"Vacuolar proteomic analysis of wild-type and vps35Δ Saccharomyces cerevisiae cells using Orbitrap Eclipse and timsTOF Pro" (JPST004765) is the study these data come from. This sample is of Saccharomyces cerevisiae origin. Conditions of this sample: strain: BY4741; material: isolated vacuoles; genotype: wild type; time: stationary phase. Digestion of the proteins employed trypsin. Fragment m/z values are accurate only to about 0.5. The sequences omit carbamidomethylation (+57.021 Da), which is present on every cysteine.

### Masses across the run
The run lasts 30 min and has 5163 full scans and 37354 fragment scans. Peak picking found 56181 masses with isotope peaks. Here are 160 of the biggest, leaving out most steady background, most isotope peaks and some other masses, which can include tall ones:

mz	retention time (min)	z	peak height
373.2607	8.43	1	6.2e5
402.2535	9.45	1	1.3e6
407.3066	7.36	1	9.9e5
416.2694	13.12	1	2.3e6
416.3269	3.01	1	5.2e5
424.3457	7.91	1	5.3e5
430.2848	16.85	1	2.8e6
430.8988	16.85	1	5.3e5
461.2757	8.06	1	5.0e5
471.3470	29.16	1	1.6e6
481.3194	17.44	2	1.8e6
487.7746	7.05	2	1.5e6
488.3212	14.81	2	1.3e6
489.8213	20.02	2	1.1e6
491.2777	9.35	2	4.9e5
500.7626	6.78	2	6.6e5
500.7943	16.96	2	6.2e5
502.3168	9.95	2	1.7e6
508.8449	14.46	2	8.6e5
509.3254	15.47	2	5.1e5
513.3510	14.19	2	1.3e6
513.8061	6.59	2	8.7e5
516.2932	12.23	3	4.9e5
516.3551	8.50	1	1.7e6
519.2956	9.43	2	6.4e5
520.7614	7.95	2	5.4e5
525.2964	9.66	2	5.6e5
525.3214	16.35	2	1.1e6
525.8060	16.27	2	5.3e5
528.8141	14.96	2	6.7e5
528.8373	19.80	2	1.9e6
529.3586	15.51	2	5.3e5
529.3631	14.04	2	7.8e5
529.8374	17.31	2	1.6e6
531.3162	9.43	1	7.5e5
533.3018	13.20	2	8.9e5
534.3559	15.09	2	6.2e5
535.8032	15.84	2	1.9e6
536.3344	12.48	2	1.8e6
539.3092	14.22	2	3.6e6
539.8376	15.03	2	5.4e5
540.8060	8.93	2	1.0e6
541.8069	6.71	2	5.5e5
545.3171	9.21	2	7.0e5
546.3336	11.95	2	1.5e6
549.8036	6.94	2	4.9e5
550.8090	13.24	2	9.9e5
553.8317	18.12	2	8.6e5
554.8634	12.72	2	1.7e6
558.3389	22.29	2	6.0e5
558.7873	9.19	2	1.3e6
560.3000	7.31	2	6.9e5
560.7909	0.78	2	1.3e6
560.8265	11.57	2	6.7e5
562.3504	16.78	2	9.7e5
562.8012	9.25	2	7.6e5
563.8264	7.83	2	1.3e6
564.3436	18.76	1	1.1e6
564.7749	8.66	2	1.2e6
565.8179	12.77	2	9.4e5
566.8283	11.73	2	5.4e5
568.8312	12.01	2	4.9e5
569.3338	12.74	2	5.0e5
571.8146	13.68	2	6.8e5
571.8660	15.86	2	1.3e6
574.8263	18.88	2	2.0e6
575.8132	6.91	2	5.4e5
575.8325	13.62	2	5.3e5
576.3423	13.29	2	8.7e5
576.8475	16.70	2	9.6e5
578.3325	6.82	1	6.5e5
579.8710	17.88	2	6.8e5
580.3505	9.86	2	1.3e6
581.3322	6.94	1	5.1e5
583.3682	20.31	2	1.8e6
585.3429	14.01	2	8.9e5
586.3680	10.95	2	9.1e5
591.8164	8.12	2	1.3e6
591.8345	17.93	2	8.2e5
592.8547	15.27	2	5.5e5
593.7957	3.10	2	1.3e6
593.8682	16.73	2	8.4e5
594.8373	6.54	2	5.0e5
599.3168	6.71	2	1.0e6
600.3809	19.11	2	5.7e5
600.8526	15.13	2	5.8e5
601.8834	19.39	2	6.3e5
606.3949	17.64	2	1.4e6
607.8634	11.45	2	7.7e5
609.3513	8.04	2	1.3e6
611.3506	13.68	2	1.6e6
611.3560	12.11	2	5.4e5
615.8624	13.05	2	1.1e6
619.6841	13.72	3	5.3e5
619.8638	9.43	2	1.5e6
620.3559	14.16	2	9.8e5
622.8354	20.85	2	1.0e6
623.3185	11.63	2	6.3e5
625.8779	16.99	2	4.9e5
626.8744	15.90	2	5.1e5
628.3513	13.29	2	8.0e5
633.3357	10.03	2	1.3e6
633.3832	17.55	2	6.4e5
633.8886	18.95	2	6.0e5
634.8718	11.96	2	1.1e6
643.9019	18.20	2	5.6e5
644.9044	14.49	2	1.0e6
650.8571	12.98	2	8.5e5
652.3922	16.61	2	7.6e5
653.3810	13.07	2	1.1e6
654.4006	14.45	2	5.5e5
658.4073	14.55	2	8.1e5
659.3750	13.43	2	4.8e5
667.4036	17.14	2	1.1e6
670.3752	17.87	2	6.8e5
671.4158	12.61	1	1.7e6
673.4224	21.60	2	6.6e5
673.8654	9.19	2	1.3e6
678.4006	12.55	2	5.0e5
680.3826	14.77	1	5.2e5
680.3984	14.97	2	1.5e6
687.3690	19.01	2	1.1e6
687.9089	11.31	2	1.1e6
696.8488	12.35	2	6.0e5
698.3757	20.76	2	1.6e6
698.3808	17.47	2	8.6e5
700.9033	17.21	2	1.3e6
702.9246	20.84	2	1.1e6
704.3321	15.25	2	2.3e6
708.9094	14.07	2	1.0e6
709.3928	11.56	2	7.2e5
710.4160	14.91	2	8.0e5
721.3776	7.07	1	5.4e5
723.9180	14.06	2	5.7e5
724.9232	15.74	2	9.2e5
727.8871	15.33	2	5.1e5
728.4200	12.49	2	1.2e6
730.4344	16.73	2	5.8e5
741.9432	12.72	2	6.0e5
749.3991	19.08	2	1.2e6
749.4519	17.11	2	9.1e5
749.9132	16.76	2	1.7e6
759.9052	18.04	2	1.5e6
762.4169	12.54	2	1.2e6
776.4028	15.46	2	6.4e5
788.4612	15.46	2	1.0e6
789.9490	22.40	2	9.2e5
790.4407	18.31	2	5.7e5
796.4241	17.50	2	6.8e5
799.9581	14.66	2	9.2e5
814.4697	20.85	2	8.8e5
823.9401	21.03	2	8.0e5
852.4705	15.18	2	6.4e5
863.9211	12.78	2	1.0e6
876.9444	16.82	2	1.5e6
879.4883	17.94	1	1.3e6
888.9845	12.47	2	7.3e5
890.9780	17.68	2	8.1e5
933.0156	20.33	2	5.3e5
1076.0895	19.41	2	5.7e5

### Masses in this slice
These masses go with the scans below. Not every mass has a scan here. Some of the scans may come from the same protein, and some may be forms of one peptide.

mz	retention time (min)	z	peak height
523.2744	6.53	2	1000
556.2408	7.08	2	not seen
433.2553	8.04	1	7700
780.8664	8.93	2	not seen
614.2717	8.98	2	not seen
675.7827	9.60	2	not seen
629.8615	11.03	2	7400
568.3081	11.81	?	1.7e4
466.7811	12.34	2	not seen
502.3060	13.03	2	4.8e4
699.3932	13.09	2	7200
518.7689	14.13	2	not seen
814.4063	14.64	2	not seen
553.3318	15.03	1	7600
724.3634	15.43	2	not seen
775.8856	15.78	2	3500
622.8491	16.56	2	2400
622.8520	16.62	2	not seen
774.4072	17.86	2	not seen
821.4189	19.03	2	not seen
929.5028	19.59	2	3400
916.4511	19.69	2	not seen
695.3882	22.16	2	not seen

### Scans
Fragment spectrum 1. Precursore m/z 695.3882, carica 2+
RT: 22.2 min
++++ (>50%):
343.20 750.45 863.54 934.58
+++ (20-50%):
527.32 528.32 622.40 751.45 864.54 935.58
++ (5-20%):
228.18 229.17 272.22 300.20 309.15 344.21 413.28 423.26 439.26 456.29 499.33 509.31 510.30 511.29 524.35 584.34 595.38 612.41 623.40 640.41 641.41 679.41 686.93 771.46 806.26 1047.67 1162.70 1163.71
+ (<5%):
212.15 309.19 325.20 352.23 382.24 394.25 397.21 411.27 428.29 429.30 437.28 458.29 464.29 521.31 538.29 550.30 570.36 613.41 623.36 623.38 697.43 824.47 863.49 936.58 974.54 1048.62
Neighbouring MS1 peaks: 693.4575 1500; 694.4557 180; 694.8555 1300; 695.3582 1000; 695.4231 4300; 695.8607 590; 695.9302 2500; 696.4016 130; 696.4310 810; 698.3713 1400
Ions assigned:
mz,ion
622.40,y5
750.45,y7 +GA
863.54,y8 +L
934.58,y9 +A
1047.67,y10 +I
524.35,y10^2
1162.70,y11 +D
228.18,b2 +NL
343.20,b3 +D
456.29,b4 +I
527.32,b5 +A
640.41,b6 +L
697.43,b7 +G
325.20,b3-18
439.26,b4-17
679.41,b7-18
428.29,a4
499.33,a5
612.41,a6
509.31,y4 or b5-18
528.32,b5 M+1
641.41,b6 M+1
751.45,y7 M+1
935.58,y9 M+1
1048.62,y10 M+1
1163.71,y11 M+1
Matches: {"NLDIALGAINTFK": "confident, 99%"}
From: Protein translocation protein SEC63 (SEC63, P14906)

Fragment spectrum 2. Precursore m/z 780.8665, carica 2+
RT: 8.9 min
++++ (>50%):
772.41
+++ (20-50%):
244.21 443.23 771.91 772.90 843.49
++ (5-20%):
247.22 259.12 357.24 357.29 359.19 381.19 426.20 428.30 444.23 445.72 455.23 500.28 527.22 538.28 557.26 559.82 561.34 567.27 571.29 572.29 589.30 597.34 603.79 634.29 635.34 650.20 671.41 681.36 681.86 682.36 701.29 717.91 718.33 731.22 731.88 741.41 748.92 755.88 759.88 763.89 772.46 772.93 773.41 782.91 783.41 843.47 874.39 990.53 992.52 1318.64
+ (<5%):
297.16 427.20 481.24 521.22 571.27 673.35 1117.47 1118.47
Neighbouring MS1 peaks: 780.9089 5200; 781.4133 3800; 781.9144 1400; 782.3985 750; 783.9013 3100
Ions assigned:
mz,ion
244.21,y2 +PK
357.29,y3 +I
428.30,y4 +A
557.26,y5 +E
671.41,y6 +N
772.41,y7 +T
843.49,y8 +A
990.53,y9 +M(ox)
559.82,y10^2 +Q
681.36,y12^2 +NE
443.23,b4
571.29,b5 +Q
718.33,b6 +M(ox)
297.16,b3-17
426.20,b4-17
701.29,b6-17
771.91,precursor-18^2
427.20,b4-17 M+1
444.23,b4 M+1
Matches: {"QANEQM(ox)ATNEAIPK": "confident, 99%"}
From: Tricalbin-1 (TCB1, Q12466)

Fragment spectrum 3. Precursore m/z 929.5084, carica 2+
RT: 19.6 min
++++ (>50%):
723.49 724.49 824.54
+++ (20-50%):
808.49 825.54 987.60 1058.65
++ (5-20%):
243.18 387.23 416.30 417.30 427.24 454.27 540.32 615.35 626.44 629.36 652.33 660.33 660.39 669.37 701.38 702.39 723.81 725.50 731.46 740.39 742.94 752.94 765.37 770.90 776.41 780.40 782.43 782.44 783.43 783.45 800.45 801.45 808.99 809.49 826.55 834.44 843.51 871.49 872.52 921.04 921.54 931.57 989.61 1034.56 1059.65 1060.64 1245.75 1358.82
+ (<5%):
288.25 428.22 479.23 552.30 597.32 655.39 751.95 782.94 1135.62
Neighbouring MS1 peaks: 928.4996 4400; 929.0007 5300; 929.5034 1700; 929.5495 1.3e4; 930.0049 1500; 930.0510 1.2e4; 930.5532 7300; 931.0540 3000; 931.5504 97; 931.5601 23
Ions assigned:
mz,ion
288.25,y2 +IR
416.30,y4 +GA
626.44,y6 +PI
723.49,y7 +P
824.54,y8 +T
987.60,y9 +Y
1058.65,y10 +A
1358.82,y13 +NSV
751.95,y15^2 +GS
808.49,y16^2 +I
243.18,b2 +LE
701.38,b7
800.45,b8 +V
871.49,b9 +A
1034.56,b10 +Y
1135.62,b11 +T
742.94,y15-18^2
597.32,b6-17
782.44,b8-18
843.51,a9
801.45,b8 M+1
825.54,y8 M+1
872.52,b9 M+1
1059.65,y10 M+1
Matches: {"LEIGSNSVAYTPPIGAIR": "confident, 99%"}
From: Tricalbin-1 (TCB1, Q12466)

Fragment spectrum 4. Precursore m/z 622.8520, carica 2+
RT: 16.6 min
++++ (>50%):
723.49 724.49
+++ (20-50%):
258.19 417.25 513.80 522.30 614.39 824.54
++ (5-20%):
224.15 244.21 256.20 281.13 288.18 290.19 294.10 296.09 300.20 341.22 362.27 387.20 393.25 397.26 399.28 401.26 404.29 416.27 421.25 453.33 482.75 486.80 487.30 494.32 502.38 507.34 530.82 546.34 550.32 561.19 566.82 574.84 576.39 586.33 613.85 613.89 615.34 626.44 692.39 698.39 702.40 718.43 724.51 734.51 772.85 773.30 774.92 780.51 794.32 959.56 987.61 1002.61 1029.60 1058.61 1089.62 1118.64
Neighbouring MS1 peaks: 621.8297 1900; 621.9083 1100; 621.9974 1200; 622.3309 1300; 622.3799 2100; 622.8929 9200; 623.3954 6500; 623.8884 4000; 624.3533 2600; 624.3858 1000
Compared with scan 3, this peptide measures about 613.31 Da lighter. Recurring here: scan 3's y2, y4, y6, y7, y8, y9 and y10. Shifted by that mass: scan 3's b9 to 258.19 (b3 here), b10 to 421.25 (b4 here), b11 to 522.30 (b5 here).
Ions assigned:
mz,ion
288.18,y2 +IR
416.27,y4 +GA
626.44,y6 +PI
723.49,y7 +P
362.27,y7^2
824.54,y8 +T
987.61,y9 +Y
1058.61,y10 +A
258.19,b3 +SVA
421.25,b4 +Y
522.30,b5 +T
341.22,y3-18
399.28,y4-17
698.39,b7-18
393.25,a4
494.32,a5 or y9^2
613.89,precursor-18^2
Matches: {"SVAYTPPIGAIR": "confident, 99%"}
From: Tricalbin-1 (TCB1, Q12466)

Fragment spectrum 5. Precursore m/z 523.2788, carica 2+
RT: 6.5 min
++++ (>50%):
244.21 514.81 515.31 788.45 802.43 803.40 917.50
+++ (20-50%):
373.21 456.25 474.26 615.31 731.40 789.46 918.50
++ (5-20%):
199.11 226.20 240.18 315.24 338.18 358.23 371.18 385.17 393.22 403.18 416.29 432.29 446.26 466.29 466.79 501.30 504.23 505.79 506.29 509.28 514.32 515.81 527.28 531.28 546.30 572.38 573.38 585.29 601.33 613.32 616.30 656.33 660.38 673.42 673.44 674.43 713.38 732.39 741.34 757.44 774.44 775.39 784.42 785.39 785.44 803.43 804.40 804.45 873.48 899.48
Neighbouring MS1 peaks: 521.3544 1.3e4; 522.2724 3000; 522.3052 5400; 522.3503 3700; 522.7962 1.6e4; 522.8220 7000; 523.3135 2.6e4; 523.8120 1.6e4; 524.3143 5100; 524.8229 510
Ions assigned:
mz,ion
244.21,y2 +PK
315.24,y3 +A
416.29,y4 +T
515.31,y5 +V
572.38,y6 +G
673.42,y7 +T
788.45,y8 +D
917.50,y9 +E
373.21,b3 +KED
474.26,b4 +T
531.28,b5 +G
731.40,b7 +VT
802.43,b8 +A
899.48,b9 +P
226.20,y2-18
656.33,y7-17
240.18,b2-18
456.25,b4-18
613.32,b6-17
713.38,b7-18
784.42,b8-18
446.26,a4
774.44,a8
732.39,b7 M+1
789.46,y8 M+1
918.50,y9 M+1
Matches: {"KEDTGVTAPK": "confident, 99%"}
From: Tricalbin-1 (TCB1, Q12466)

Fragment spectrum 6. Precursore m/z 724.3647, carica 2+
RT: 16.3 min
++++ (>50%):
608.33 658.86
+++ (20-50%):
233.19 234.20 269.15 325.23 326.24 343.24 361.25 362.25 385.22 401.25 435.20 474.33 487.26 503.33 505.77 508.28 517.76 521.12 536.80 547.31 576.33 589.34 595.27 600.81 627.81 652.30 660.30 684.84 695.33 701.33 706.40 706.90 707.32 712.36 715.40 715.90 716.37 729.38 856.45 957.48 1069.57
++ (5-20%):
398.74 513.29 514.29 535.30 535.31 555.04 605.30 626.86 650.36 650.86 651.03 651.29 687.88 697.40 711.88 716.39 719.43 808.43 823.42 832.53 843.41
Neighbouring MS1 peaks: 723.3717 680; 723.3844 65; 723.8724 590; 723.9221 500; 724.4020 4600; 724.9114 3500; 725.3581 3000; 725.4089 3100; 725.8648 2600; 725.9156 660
Ions assigned:
mz,ion
233.19,y2 +TL
361.25,y3 +Q
474.33,y4 +I
719.43,y7 +GST
832.53,y8 +I
487.26,b5
729.38,b7 +EI
608.33,b12^2
658.86,b13^2 +T
712.36,b7-17
856.45,b9-17
957.48,b10-17
1069.57,b11-18
715.40,precursor-18^2
Matches: {"DGKGEEIGSTIQTL": "confident, 99%"}
From: Tricalbin-1 (TCB1, Q12466)

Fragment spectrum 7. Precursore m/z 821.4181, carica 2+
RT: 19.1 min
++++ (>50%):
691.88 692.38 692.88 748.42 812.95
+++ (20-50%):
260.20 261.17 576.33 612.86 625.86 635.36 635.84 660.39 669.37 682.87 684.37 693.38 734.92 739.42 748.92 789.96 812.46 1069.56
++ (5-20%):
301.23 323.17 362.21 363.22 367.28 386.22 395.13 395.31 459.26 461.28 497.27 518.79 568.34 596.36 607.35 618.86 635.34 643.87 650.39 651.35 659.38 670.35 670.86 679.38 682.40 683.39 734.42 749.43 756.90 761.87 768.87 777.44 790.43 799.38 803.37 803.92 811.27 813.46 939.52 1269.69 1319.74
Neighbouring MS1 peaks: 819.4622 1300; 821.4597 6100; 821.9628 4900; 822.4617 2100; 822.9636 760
Ions assigned:
mz,ion
260.20,y2 +IQ
518.79,y9^2
362.21,b3 +LM(ox)T
459.26,b4 +P
748.42,b13^2
939.52,y8 or b8
812.46,precursor-18^2
Matches: {"LM(ox)TPFPHVETVNIQ": "fairly confident, 90%"}
From: Tricalbin-1 (TCB1, Q12466)

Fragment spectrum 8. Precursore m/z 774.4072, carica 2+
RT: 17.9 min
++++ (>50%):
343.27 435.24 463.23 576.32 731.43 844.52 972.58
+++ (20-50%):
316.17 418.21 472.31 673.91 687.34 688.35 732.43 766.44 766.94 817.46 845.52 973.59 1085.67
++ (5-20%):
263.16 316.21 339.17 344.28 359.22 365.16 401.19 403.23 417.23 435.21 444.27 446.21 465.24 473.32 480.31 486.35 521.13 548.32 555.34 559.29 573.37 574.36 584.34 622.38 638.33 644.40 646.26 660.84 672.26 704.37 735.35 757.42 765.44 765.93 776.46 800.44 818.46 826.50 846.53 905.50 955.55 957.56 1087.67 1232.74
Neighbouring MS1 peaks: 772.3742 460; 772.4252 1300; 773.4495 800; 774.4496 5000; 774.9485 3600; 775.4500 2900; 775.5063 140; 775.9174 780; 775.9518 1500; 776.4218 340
Ions assigned:
mz,ion
343.27,y3 +PVK
472.31,y4 +E
573.37,y5 +T
644.40,y6 +A
731.43,y7 +S
844.52,y8 +L
972.58,y9 +Q
1085.67,y10 +L
1232.74,y11 +F
673.91,y12^2 +N
316.17,b3 +SNN
463.23,b4 +F
576.32,b5 +L
704.37,b6 +Q
817.46,b7 +L
555.34,y5-18
826.50,y8-18
955.55,y9-17
446.21,b4-17
559.29,b5-17
687.34,b6-17
800.44,b7-17
957.56,b9-18
435.24,a4
548.32,a5
765.44,precursor-18^2
732.43,y7 M+1
818.46,b7 M+1
845.52,y8 M+1
973.59,y9 M+1
Matches: {"SNNFLQLSATEPVK": "confident, 99%"}
From: Serine palmitoyltransferase 1 (LCB1, P25045)

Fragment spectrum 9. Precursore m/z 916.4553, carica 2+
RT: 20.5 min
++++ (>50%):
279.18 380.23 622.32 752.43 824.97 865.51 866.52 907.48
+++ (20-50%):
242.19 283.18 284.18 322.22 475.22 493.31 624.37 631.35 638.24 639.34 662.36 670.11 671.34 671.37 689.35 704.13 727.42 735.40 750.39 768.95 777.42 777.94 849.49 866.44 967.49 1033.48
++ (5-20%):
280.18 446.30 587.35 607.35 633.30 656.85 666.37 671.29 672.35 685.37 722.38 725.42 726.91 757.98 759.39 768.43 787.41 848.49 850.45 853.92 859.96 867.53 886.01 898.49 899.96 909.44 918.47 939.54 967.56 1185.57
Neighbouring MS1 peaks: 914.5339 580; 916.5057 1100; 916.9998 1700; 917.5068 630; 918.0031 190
Ions assigned:
mz,ion
279.18,y2 +IM(ox)
380.23,y3 +T
493.31,y4 +L
866.52,y8
967.49,y9 +T
242.19,b2 +QL
639.34,b6
865.51,b8 +LI
322.22,b3-17
622.32,b6-17
735.40,b7-17
848.49,b8-17
752.43,y7 or b7
907.48,precursor-18^2
867.53,y8 M+1
Matches: {"QLPANDLITNSGDLTIM(ox)": "confident, 98%"}
From: Tricalbin-1 (TCB1, Q12466)

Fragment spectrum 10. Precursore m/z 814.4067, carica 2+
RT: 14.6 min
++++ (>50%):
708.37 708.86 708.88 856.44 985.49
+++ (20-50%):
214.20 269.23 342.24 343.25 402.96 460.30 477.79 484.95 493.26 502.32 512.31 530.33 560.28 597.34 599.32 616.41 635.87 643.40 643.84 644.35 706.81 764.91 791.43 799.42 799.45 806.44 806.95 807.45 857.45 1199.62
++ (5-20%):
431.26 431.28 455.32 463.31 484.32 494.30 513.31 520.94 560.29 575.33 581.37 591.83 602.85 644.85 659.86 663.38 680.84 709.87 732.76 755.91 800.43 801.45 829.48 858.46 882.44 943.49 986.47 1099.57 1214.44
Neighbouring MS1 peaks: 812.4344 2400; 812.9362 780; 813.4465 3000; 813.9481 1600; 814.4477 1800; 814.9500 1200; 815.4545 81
Ions assigned:
mz,ion
460.30,y3 +WVR
575.33,y4 +D
799.42,y6 +HS
856.44,y7 +G
985.49,y8 +E
493.26,y8^2
1199.62,y10 +TL
643.84,y11^2 +S
708.37,y12^2 +E
764.91,y13^2 +L
342.24,b3 +VLE
530.33,b5 +ST
643.40,b6 +L
829.48,b8 +EG
512.31,b5-18
502.32,a5
801.45,a8
986.47,y8 M+1
Matches: {"VLESTLEGHSDWVR": "confident, 99%"}
From: Protein transport protein SEC13 (SEC13, Q04491)

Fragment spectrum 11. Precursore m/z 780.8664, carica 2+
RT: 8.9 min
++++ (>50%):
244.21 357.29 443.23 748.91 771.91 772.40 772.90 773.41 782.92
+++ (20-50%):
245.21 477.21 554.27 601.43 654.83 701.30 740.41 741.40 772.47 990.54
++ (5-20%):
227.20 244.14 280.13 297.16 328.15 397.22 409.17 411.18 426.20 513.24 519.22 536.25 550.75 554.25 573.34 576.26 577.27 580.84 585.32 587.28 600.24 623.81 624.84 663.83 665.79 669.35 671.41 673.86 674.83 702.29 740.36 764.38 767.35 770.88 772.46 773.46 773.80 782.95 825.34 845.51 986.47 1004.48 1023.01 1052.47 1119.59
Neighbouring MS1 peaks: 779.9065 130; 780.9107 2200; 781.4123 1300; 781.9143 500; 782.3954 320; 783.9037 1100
Same precursor as scan 2 and at about the same time. Recurring here: that scan's b4, y2, y3, y6, y7 and y9.
Ions assigned:
mz,ion
244.21,y2 +PK
357.29,y3 +I
671.41,y6 +NEA
772.47,y7 +T
990.54,y9 +M(ox)A
443.23,b4
1004.48,b9
227.20,y2-17
297.16,b3-17
426.20,b4-17
554.27,b5-17
701.30,b6-17
986.47,b9-18
771.91,precursor-18^2
702.29,b6-17 M+1
Matches: {"QANEQM(ox)ATNEAIPK": "confident, 99%"}
From: Tricalbin-1 (TCB1, Q12466)

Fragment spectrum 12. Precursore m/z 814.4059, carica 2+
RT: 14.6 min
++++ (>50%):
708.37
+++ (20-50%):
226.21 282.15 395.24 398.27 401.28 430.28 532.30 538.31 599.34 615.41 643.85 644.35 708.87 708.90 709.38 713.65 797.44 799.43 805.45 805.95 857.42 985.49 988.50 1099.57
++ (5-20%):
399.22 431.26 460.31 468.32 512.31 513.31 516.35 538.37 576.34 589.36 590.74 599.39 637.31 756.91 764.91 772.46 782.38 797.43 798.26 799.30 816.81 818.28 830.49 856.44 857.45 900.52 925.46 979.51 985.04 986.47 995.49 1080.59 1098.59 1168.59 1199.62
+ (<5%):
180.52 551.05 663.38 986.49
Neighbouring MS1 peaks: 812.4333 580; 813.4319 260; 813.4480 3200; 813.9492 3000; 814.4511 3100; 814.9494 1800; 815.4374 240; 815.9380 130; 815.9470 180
Same precursor as scan 10 and at about the same time. The peaks in common include that scan's y3, y6, y7, y8, y10, y11^2, y12^2 and y13^2.
Ions assigned:
mz,ion
460.31,y3 +WVR
799.43,y6 +HSD
856.44,y7 +G
985.49,y8 +E
1098.59,y9 +L
1199.62,y10 +T
643.85,y11^2 +S
708.37,y12^2 +E
764.91,y13^2 +L
772.46,b7
1168.59,b11
782.38,y6-17
1080.59,y9-18
512.31,b5-18
401.28,a4
615.41,a6
805.45,precursor-18^2
986.47,y8 M+1
Matches: {"VLESTLEGHSDWVR": "confident, 99%"}
From: Protein transport protein SEC13 (SEC13, Q04491)

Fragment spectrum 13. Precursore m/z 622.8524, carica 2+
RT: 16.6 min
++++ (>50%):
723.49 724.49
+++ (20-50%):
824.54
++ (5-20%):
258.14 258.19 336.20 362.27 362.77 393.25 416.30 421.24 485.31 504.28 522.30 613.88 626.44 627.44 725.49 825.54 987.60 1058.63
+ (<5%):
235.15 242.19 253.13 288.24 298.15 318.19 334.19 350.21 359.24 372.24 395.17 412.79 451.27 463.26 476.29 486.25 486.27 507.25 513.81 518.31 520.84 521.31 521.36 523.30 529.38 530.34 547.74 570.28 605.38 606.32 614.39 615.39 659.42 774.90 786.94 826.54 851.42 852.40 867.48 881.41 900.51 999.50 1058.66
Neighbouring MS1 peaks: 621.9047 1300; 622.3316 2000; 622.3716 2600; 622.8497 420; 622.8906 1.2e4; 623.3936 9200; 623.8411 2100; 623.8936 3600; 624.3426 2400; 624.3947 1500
The same precursor as scan 4 and at about the same time. Recurring here: that scan's y2, y4, y6, y7, y7^2, y8, y9 and y10.
Ions assigned:
mz,ion
288.24,y2 +IR
359.24,y3 +A
416.30,y4 +G
529.38,y5 +I
626.44,y6 +P
723.49,y7 +P
362.27,y7^2
824.54,y8 +T
412.79,y8^2
987.60,y9 +Y
1058.63,y10 +A
258.19,b3 +SVA
421.24,b4 +Y
522.30,b5 +T
504.28,b5-18
393.25,a4
613.88,precursor-18^2
523.30,b5 M+1
627.44,y6 M+1
724.49,y7 M+1
825.54,y8 M+1
Matches: {"SVAYTPPIGAIR": "confident, 99%"}
From: Tricalbin-1 (TCB1, Q12466)

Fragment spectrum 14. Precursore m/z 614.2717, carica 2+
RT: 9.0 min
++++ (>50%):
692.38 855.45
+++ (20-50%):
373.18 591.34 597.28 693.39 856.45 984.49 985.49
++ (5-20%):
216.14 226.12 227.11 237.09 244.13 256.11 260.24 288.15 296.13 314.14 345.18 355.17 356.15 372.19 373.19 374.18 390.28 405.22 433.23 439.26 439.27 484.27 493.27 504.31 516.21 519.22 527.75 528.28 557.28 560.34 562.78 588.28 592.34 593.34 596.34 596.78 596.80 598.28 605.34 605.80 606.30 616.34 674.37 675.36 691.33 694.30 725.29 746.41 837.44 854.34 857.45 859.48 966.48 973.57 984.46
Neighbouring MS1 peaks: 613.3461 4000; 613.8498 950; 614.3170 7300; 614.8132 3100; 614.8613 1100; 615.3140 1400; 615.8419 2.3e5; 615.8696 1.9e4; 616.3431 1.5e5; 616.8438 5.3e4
Ions assigned:
mz,ion
260.24,y2 +IK
504.31,y4 +DE
591.34,y5 +S
692.38,y6 +T
855.45,y7 +Y
984.49,y8 +E
557.28,y9^2 +E
244.13,b2 +NE
373.18,b3 +E
372.19,y3-17
674.37,y6-18
675.36,y6-17
837.44,y7-18
966.48,y8-18
226.12,b2-18
227.11,b2-17
355.17,b3-18
356.15,b3-17
519.22,b4-17
216.14,a2
345.18,a3
605.34,precursor-18^2
592.34,y5 M+1
693.39,y6 M+1
856.45,y7 M+1
985.49,y8 M+1
Matches: {"NEEYTSDEIK": "confident, 99%"}
From: Protein translocation protein SEC63 (SEC63, P14906)

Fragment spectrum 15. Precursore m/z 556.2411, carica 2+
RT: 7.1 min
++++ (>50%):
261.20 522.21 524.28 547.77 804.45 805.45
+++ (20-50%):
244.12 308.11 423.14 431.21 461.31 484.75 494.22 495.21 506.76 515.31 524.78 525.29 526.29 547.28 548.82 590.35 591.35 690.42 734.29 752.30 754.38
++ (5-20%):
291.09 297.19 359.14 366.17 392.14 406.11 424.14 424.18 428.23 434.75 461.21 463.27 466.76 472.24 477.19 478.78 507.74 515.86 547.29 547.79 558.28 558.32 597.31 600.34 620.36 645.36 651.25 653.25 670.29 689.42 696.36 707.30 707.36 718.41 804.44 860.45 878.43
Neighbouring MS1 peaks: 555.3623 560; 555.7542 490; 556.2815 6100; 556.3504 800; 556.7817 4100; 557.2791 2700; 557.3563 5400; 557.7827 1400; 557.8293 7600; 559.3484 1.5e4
Ions assigned:
mz,ion
261.20,y2 +NK
461.31,y4 +TV
590.35,y5 +E
689.42,y6 +V
804.45,y7 +D
308.11,b2 +CM(ox)
423.14,b3 +D
522.21,b4 +V
651.25,b5 +E
752.30,b6 +T
244.12,y2-17
734.29,b6-18
547.28,precursor-18^2
Matches: {"CM(ox)DVETVNK": "confident, 99%"}
From: Tricalbin-1 (TCB1, Q12466)

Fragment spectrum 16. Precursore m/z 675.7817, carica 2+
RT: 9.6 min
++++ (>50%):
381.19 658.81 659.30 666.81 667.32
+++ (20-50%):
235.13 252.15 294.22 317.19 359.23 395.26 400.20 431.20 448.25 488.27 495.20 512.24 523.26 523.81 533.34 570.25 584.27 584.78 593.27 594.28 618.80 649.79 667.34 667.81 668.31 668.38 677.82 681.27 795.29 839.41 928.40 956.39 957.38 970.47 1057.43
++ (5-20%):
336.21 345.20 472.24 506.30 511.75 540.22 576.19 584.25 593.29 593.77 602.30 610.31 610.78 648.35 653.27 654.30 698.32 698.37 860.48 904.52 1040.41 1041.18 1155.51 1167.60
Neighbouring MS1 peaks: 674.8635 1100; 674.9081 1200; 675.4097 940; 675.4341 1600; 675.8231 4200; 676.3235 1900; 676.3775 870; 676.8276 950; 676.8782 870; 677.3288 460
Ions assigned:
mz,ion
294.22,y2 +KF
395.26,y3 +T
653.27,y5 +EE
839.41,y7 +GE
970.47,y8 +M
618.80,y10^2 +HE
252.15,b2 +NH
381.19,b3 +E
512.24,b4 +M
698.32,b6 +GE
956.39,b8 +EE
1057.43,b9 +T
593.27,b10^2 +K
506.30,y4-18
235.13,b2-17
495.20,b4-17
681.27,b6-17
1040.41,b9-17
1167.60,b10-18
928.40,a8
666.81,precursor-18^2
Matches: {"NHEMGEEETKF": "confident, 99%"}
From: Tricalbin-1 (TCB1, Q12466)

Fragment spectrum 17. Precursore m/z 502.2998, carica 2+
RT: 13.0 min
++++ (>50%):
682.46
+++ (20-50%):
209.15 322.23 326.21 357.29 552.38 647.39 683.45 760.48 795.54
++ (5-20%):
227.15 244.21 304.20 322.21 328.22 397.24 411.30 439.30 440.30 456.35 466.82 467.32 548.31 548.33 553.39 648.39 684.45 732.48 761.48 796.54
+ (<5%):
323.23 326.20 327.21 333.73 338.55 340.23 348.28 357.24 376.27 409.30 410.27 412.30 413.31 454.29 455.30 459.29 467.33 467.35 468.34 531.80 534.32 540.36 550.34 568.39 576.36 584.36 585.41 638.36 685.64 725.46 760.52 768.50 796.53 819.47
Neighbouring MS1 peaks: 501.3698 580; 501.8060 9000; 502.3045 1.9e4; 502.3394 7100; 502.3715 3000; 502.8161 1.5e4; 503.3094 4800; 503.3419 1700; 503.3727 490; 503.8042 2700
Ions assigned:
mz,ion
244.21,y2 +PK
357.29,y3 +L
456.35,y4 +V
682.46,y6 +PE
795.54,y7 +I
466.82,y8^2 +H
209.15,b2 +AH
322.23,b3 +I
548.33,b5 +PE
647.39,b6 +V
760.48,b7 +L
227.15,y2-17
340.23,y3-17
439.30,y4-17
568.39,y5-17
304.20,b3-18
732.48,a7
648.39,b6 M+1
683.45,y6 M+1
796.53,y7 M+1
Matches: {"AHIPEVLPK": "confident, 99%"}
From: Serine palmitoyltransferase 1 (LCB1, P25045)

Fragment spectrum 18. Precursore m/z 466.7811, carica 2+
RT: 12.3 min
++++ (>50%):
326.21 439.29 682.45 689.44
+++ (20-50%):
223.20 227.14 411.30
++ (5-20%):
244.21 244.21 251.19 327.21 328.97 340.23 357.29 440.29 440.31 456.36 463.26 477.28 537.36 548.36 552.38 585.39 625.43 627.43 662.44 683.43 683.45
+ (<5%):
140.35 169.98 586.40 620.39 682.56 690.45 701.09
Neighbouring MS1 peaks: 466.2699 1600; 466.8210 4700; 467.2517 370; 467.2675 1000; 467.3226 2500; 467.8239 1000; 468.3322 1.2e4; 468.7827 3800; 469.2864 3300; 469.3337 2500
Relative to scan 17, the neutral mass is about 71.04 Da lighter. The peaks in common include that scan's y2, y3, y4 and y6. Shifted by that mass: scan 17's b3 to 251.19 (b2 here), b5 to 477.28 (b4 here), b7 to 689.44 (b6 here).
Ions assigned:
mz,ion
244.21,y2 +PK
357.29,y3 +L
456.36,y4 +V
585.39,y5 +E
682.45,y6 +P
251.19,b2 +HI
477.28,b4 +PE
689.44,b6 +VL
227.14,y2-17
340.23,y3-17
439.29,y4-17
223.20,a2
548.36,a5
440.29,y4-17 M+1
586.40,y5 M+1
690.45,b6 M+1
Matches: {"HIPEVLPK": "confident, 99%"}
From: Serine palmitoyltransferase 1 (LCB1, P25045)

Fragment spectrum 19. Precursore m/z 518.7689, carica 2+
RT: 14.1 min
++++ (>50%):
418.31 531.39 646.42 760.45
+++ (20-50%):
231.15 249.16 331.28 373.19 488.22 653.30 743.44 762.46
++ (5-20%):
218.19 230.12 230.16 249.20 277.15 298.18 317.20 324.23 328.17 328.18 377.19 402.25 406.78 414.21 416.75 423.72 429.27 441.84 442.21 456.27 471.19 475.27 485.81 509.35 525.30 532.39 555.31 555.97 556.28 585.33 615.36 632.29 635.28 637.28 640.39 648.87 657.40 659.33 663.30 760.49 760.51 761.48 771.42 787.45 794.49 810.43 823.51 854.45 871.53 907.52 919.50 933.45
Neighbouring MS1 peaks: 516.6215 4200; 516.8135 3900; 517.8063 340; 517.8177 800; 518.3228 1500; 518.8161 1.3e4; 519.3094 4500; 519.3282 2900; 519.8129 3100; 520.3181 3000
Ions assigned:
mz,ion
218.19,y2 +AK
331.28,y3 +I
418.31,y4 +S
531.39,y5 +I
646.42,y6 +D
760.45,y7 +N
907.52,y8 +F
277.15,b2 +EF
743.44,y7-17
373.19,b3-18
488.22,b4-18
249.16,a2
532.39,y5 M+1
Matches: {"EFNDISIAK": "confident, 99%"}
From: Tricalbin-1 (TCB1, Q12466)

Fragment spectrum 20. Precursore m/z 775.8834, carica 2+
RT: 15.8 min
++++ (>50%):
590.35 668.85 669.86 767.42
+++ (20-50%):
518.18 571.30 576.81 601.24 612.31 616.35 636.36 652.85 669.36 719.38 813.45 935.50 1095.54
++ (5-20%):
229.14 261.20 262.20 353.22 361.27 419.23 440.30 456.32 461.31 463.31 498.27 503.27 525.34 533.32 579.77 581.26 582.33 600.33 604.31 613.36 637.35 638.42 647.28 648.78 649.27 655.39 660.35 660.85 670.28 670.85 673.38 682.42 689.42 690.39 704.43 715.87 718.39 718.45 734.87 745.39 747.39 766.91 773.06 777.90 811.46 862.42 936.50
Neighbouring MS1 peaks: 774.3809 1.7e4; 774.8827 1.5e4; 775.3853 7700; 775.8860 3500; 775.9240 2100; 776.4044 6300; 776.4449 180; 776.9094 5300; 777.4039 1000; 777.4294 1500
Against scan 15, the neutral mass is about 439.28 Da heavier. The peaks in common include scan 15's y2, y4, y5 and y6. Shifted by that mass: that scan's b2 to 747.39 (b6 here), b3 to 862.42 (b7 here).
Ions assigned:
mz,ion
261.20,y2 +NK
461.31,y4 +TV
590.35,y5 +E
689.42,y6 +V
935.50,y8 +MD
1095.54,y9 +C
612.31,y10^2 +Q
668.85,y11^2 +L
719.38,y12^2 +T
456.32,b4
616.35,b5 +C
747.39,b6 +M
862.42,b7 +D
766.91,precursor-18^2
936.50,y8 M+1
Matches: {"ITLQCMDVETVNK": "confident, 99%"}
From: Tricalbin-1 (TCB1, Q12466)

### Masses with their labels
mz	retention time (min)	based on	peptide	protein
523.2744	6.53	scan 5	KEDTGVTAPK	TCB1
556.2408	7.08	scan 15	CM(ox)DVETVNK	TCB1
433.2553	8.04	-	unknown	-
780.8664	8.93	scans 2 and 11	QANEQM(ox)ATNEAIPK	TCB1
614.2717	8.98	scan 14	NEEYTSDEIK	SEC63
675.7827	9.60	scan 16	NHEMGEEETKF	TCB1
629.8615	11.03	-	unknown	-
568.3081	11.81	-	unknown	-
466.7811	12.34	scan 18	HIPEVLPK	LCB1
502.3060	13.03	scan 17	AHIPEVLPK	LCB1
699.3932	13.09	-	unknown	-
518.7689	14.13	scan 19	EFNDISIAK	TCB1
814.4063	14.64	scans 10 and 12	VLESTLEGHSDWVR	SEC13
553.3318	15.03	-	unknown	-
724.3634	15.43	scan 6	DGKGEEIGSTIQTL	TCB1
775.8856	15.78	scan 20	ITLQCMDVETVNK	TCB1
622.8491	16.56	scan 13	SVAYTPPIGAIR	TCB1
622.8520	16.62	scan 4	SVAYTPPIGAIR	TCB1
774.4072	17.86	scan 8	SNNFLQLSATEPVK	LCB1
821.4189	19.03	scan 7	LM(ox)TPFPHVETVNIQ	TCB1
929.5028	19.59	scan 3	LEIGSNSVAYTPPIGAIR	TCB1
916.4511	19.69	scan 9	QLPANDLITNSGDLTIM(ox)	TCB1
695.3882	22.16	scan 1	NLDIALGAINTFK	SEC63

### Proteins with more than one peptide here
- Scans 1 and 14: 2 peptides of Protein translocation protein SEC63 (SEC63, P14906). These scans cover residues 63-72 and 345-357 of its 663 residues.
- Scans 2, 3, 4, 5, 6, 7, 9, 11, 13, 15, 16, 19 and 20: 11 peptides of Tricalbin-1 (TCB1, Q12466). These scans cover residues 3-12, 201-214, 306-319, 416-424, 597-610, 644-661, 721-733, 981-997 and 1176-1186 of its 1186 residues.
- Scans 8, 17 and 18: 3 peptides of Serine palmitoyltransferase 1 (LCB1, P25045). These scans cover residues 2-10 and 152-165 of its 558 residues.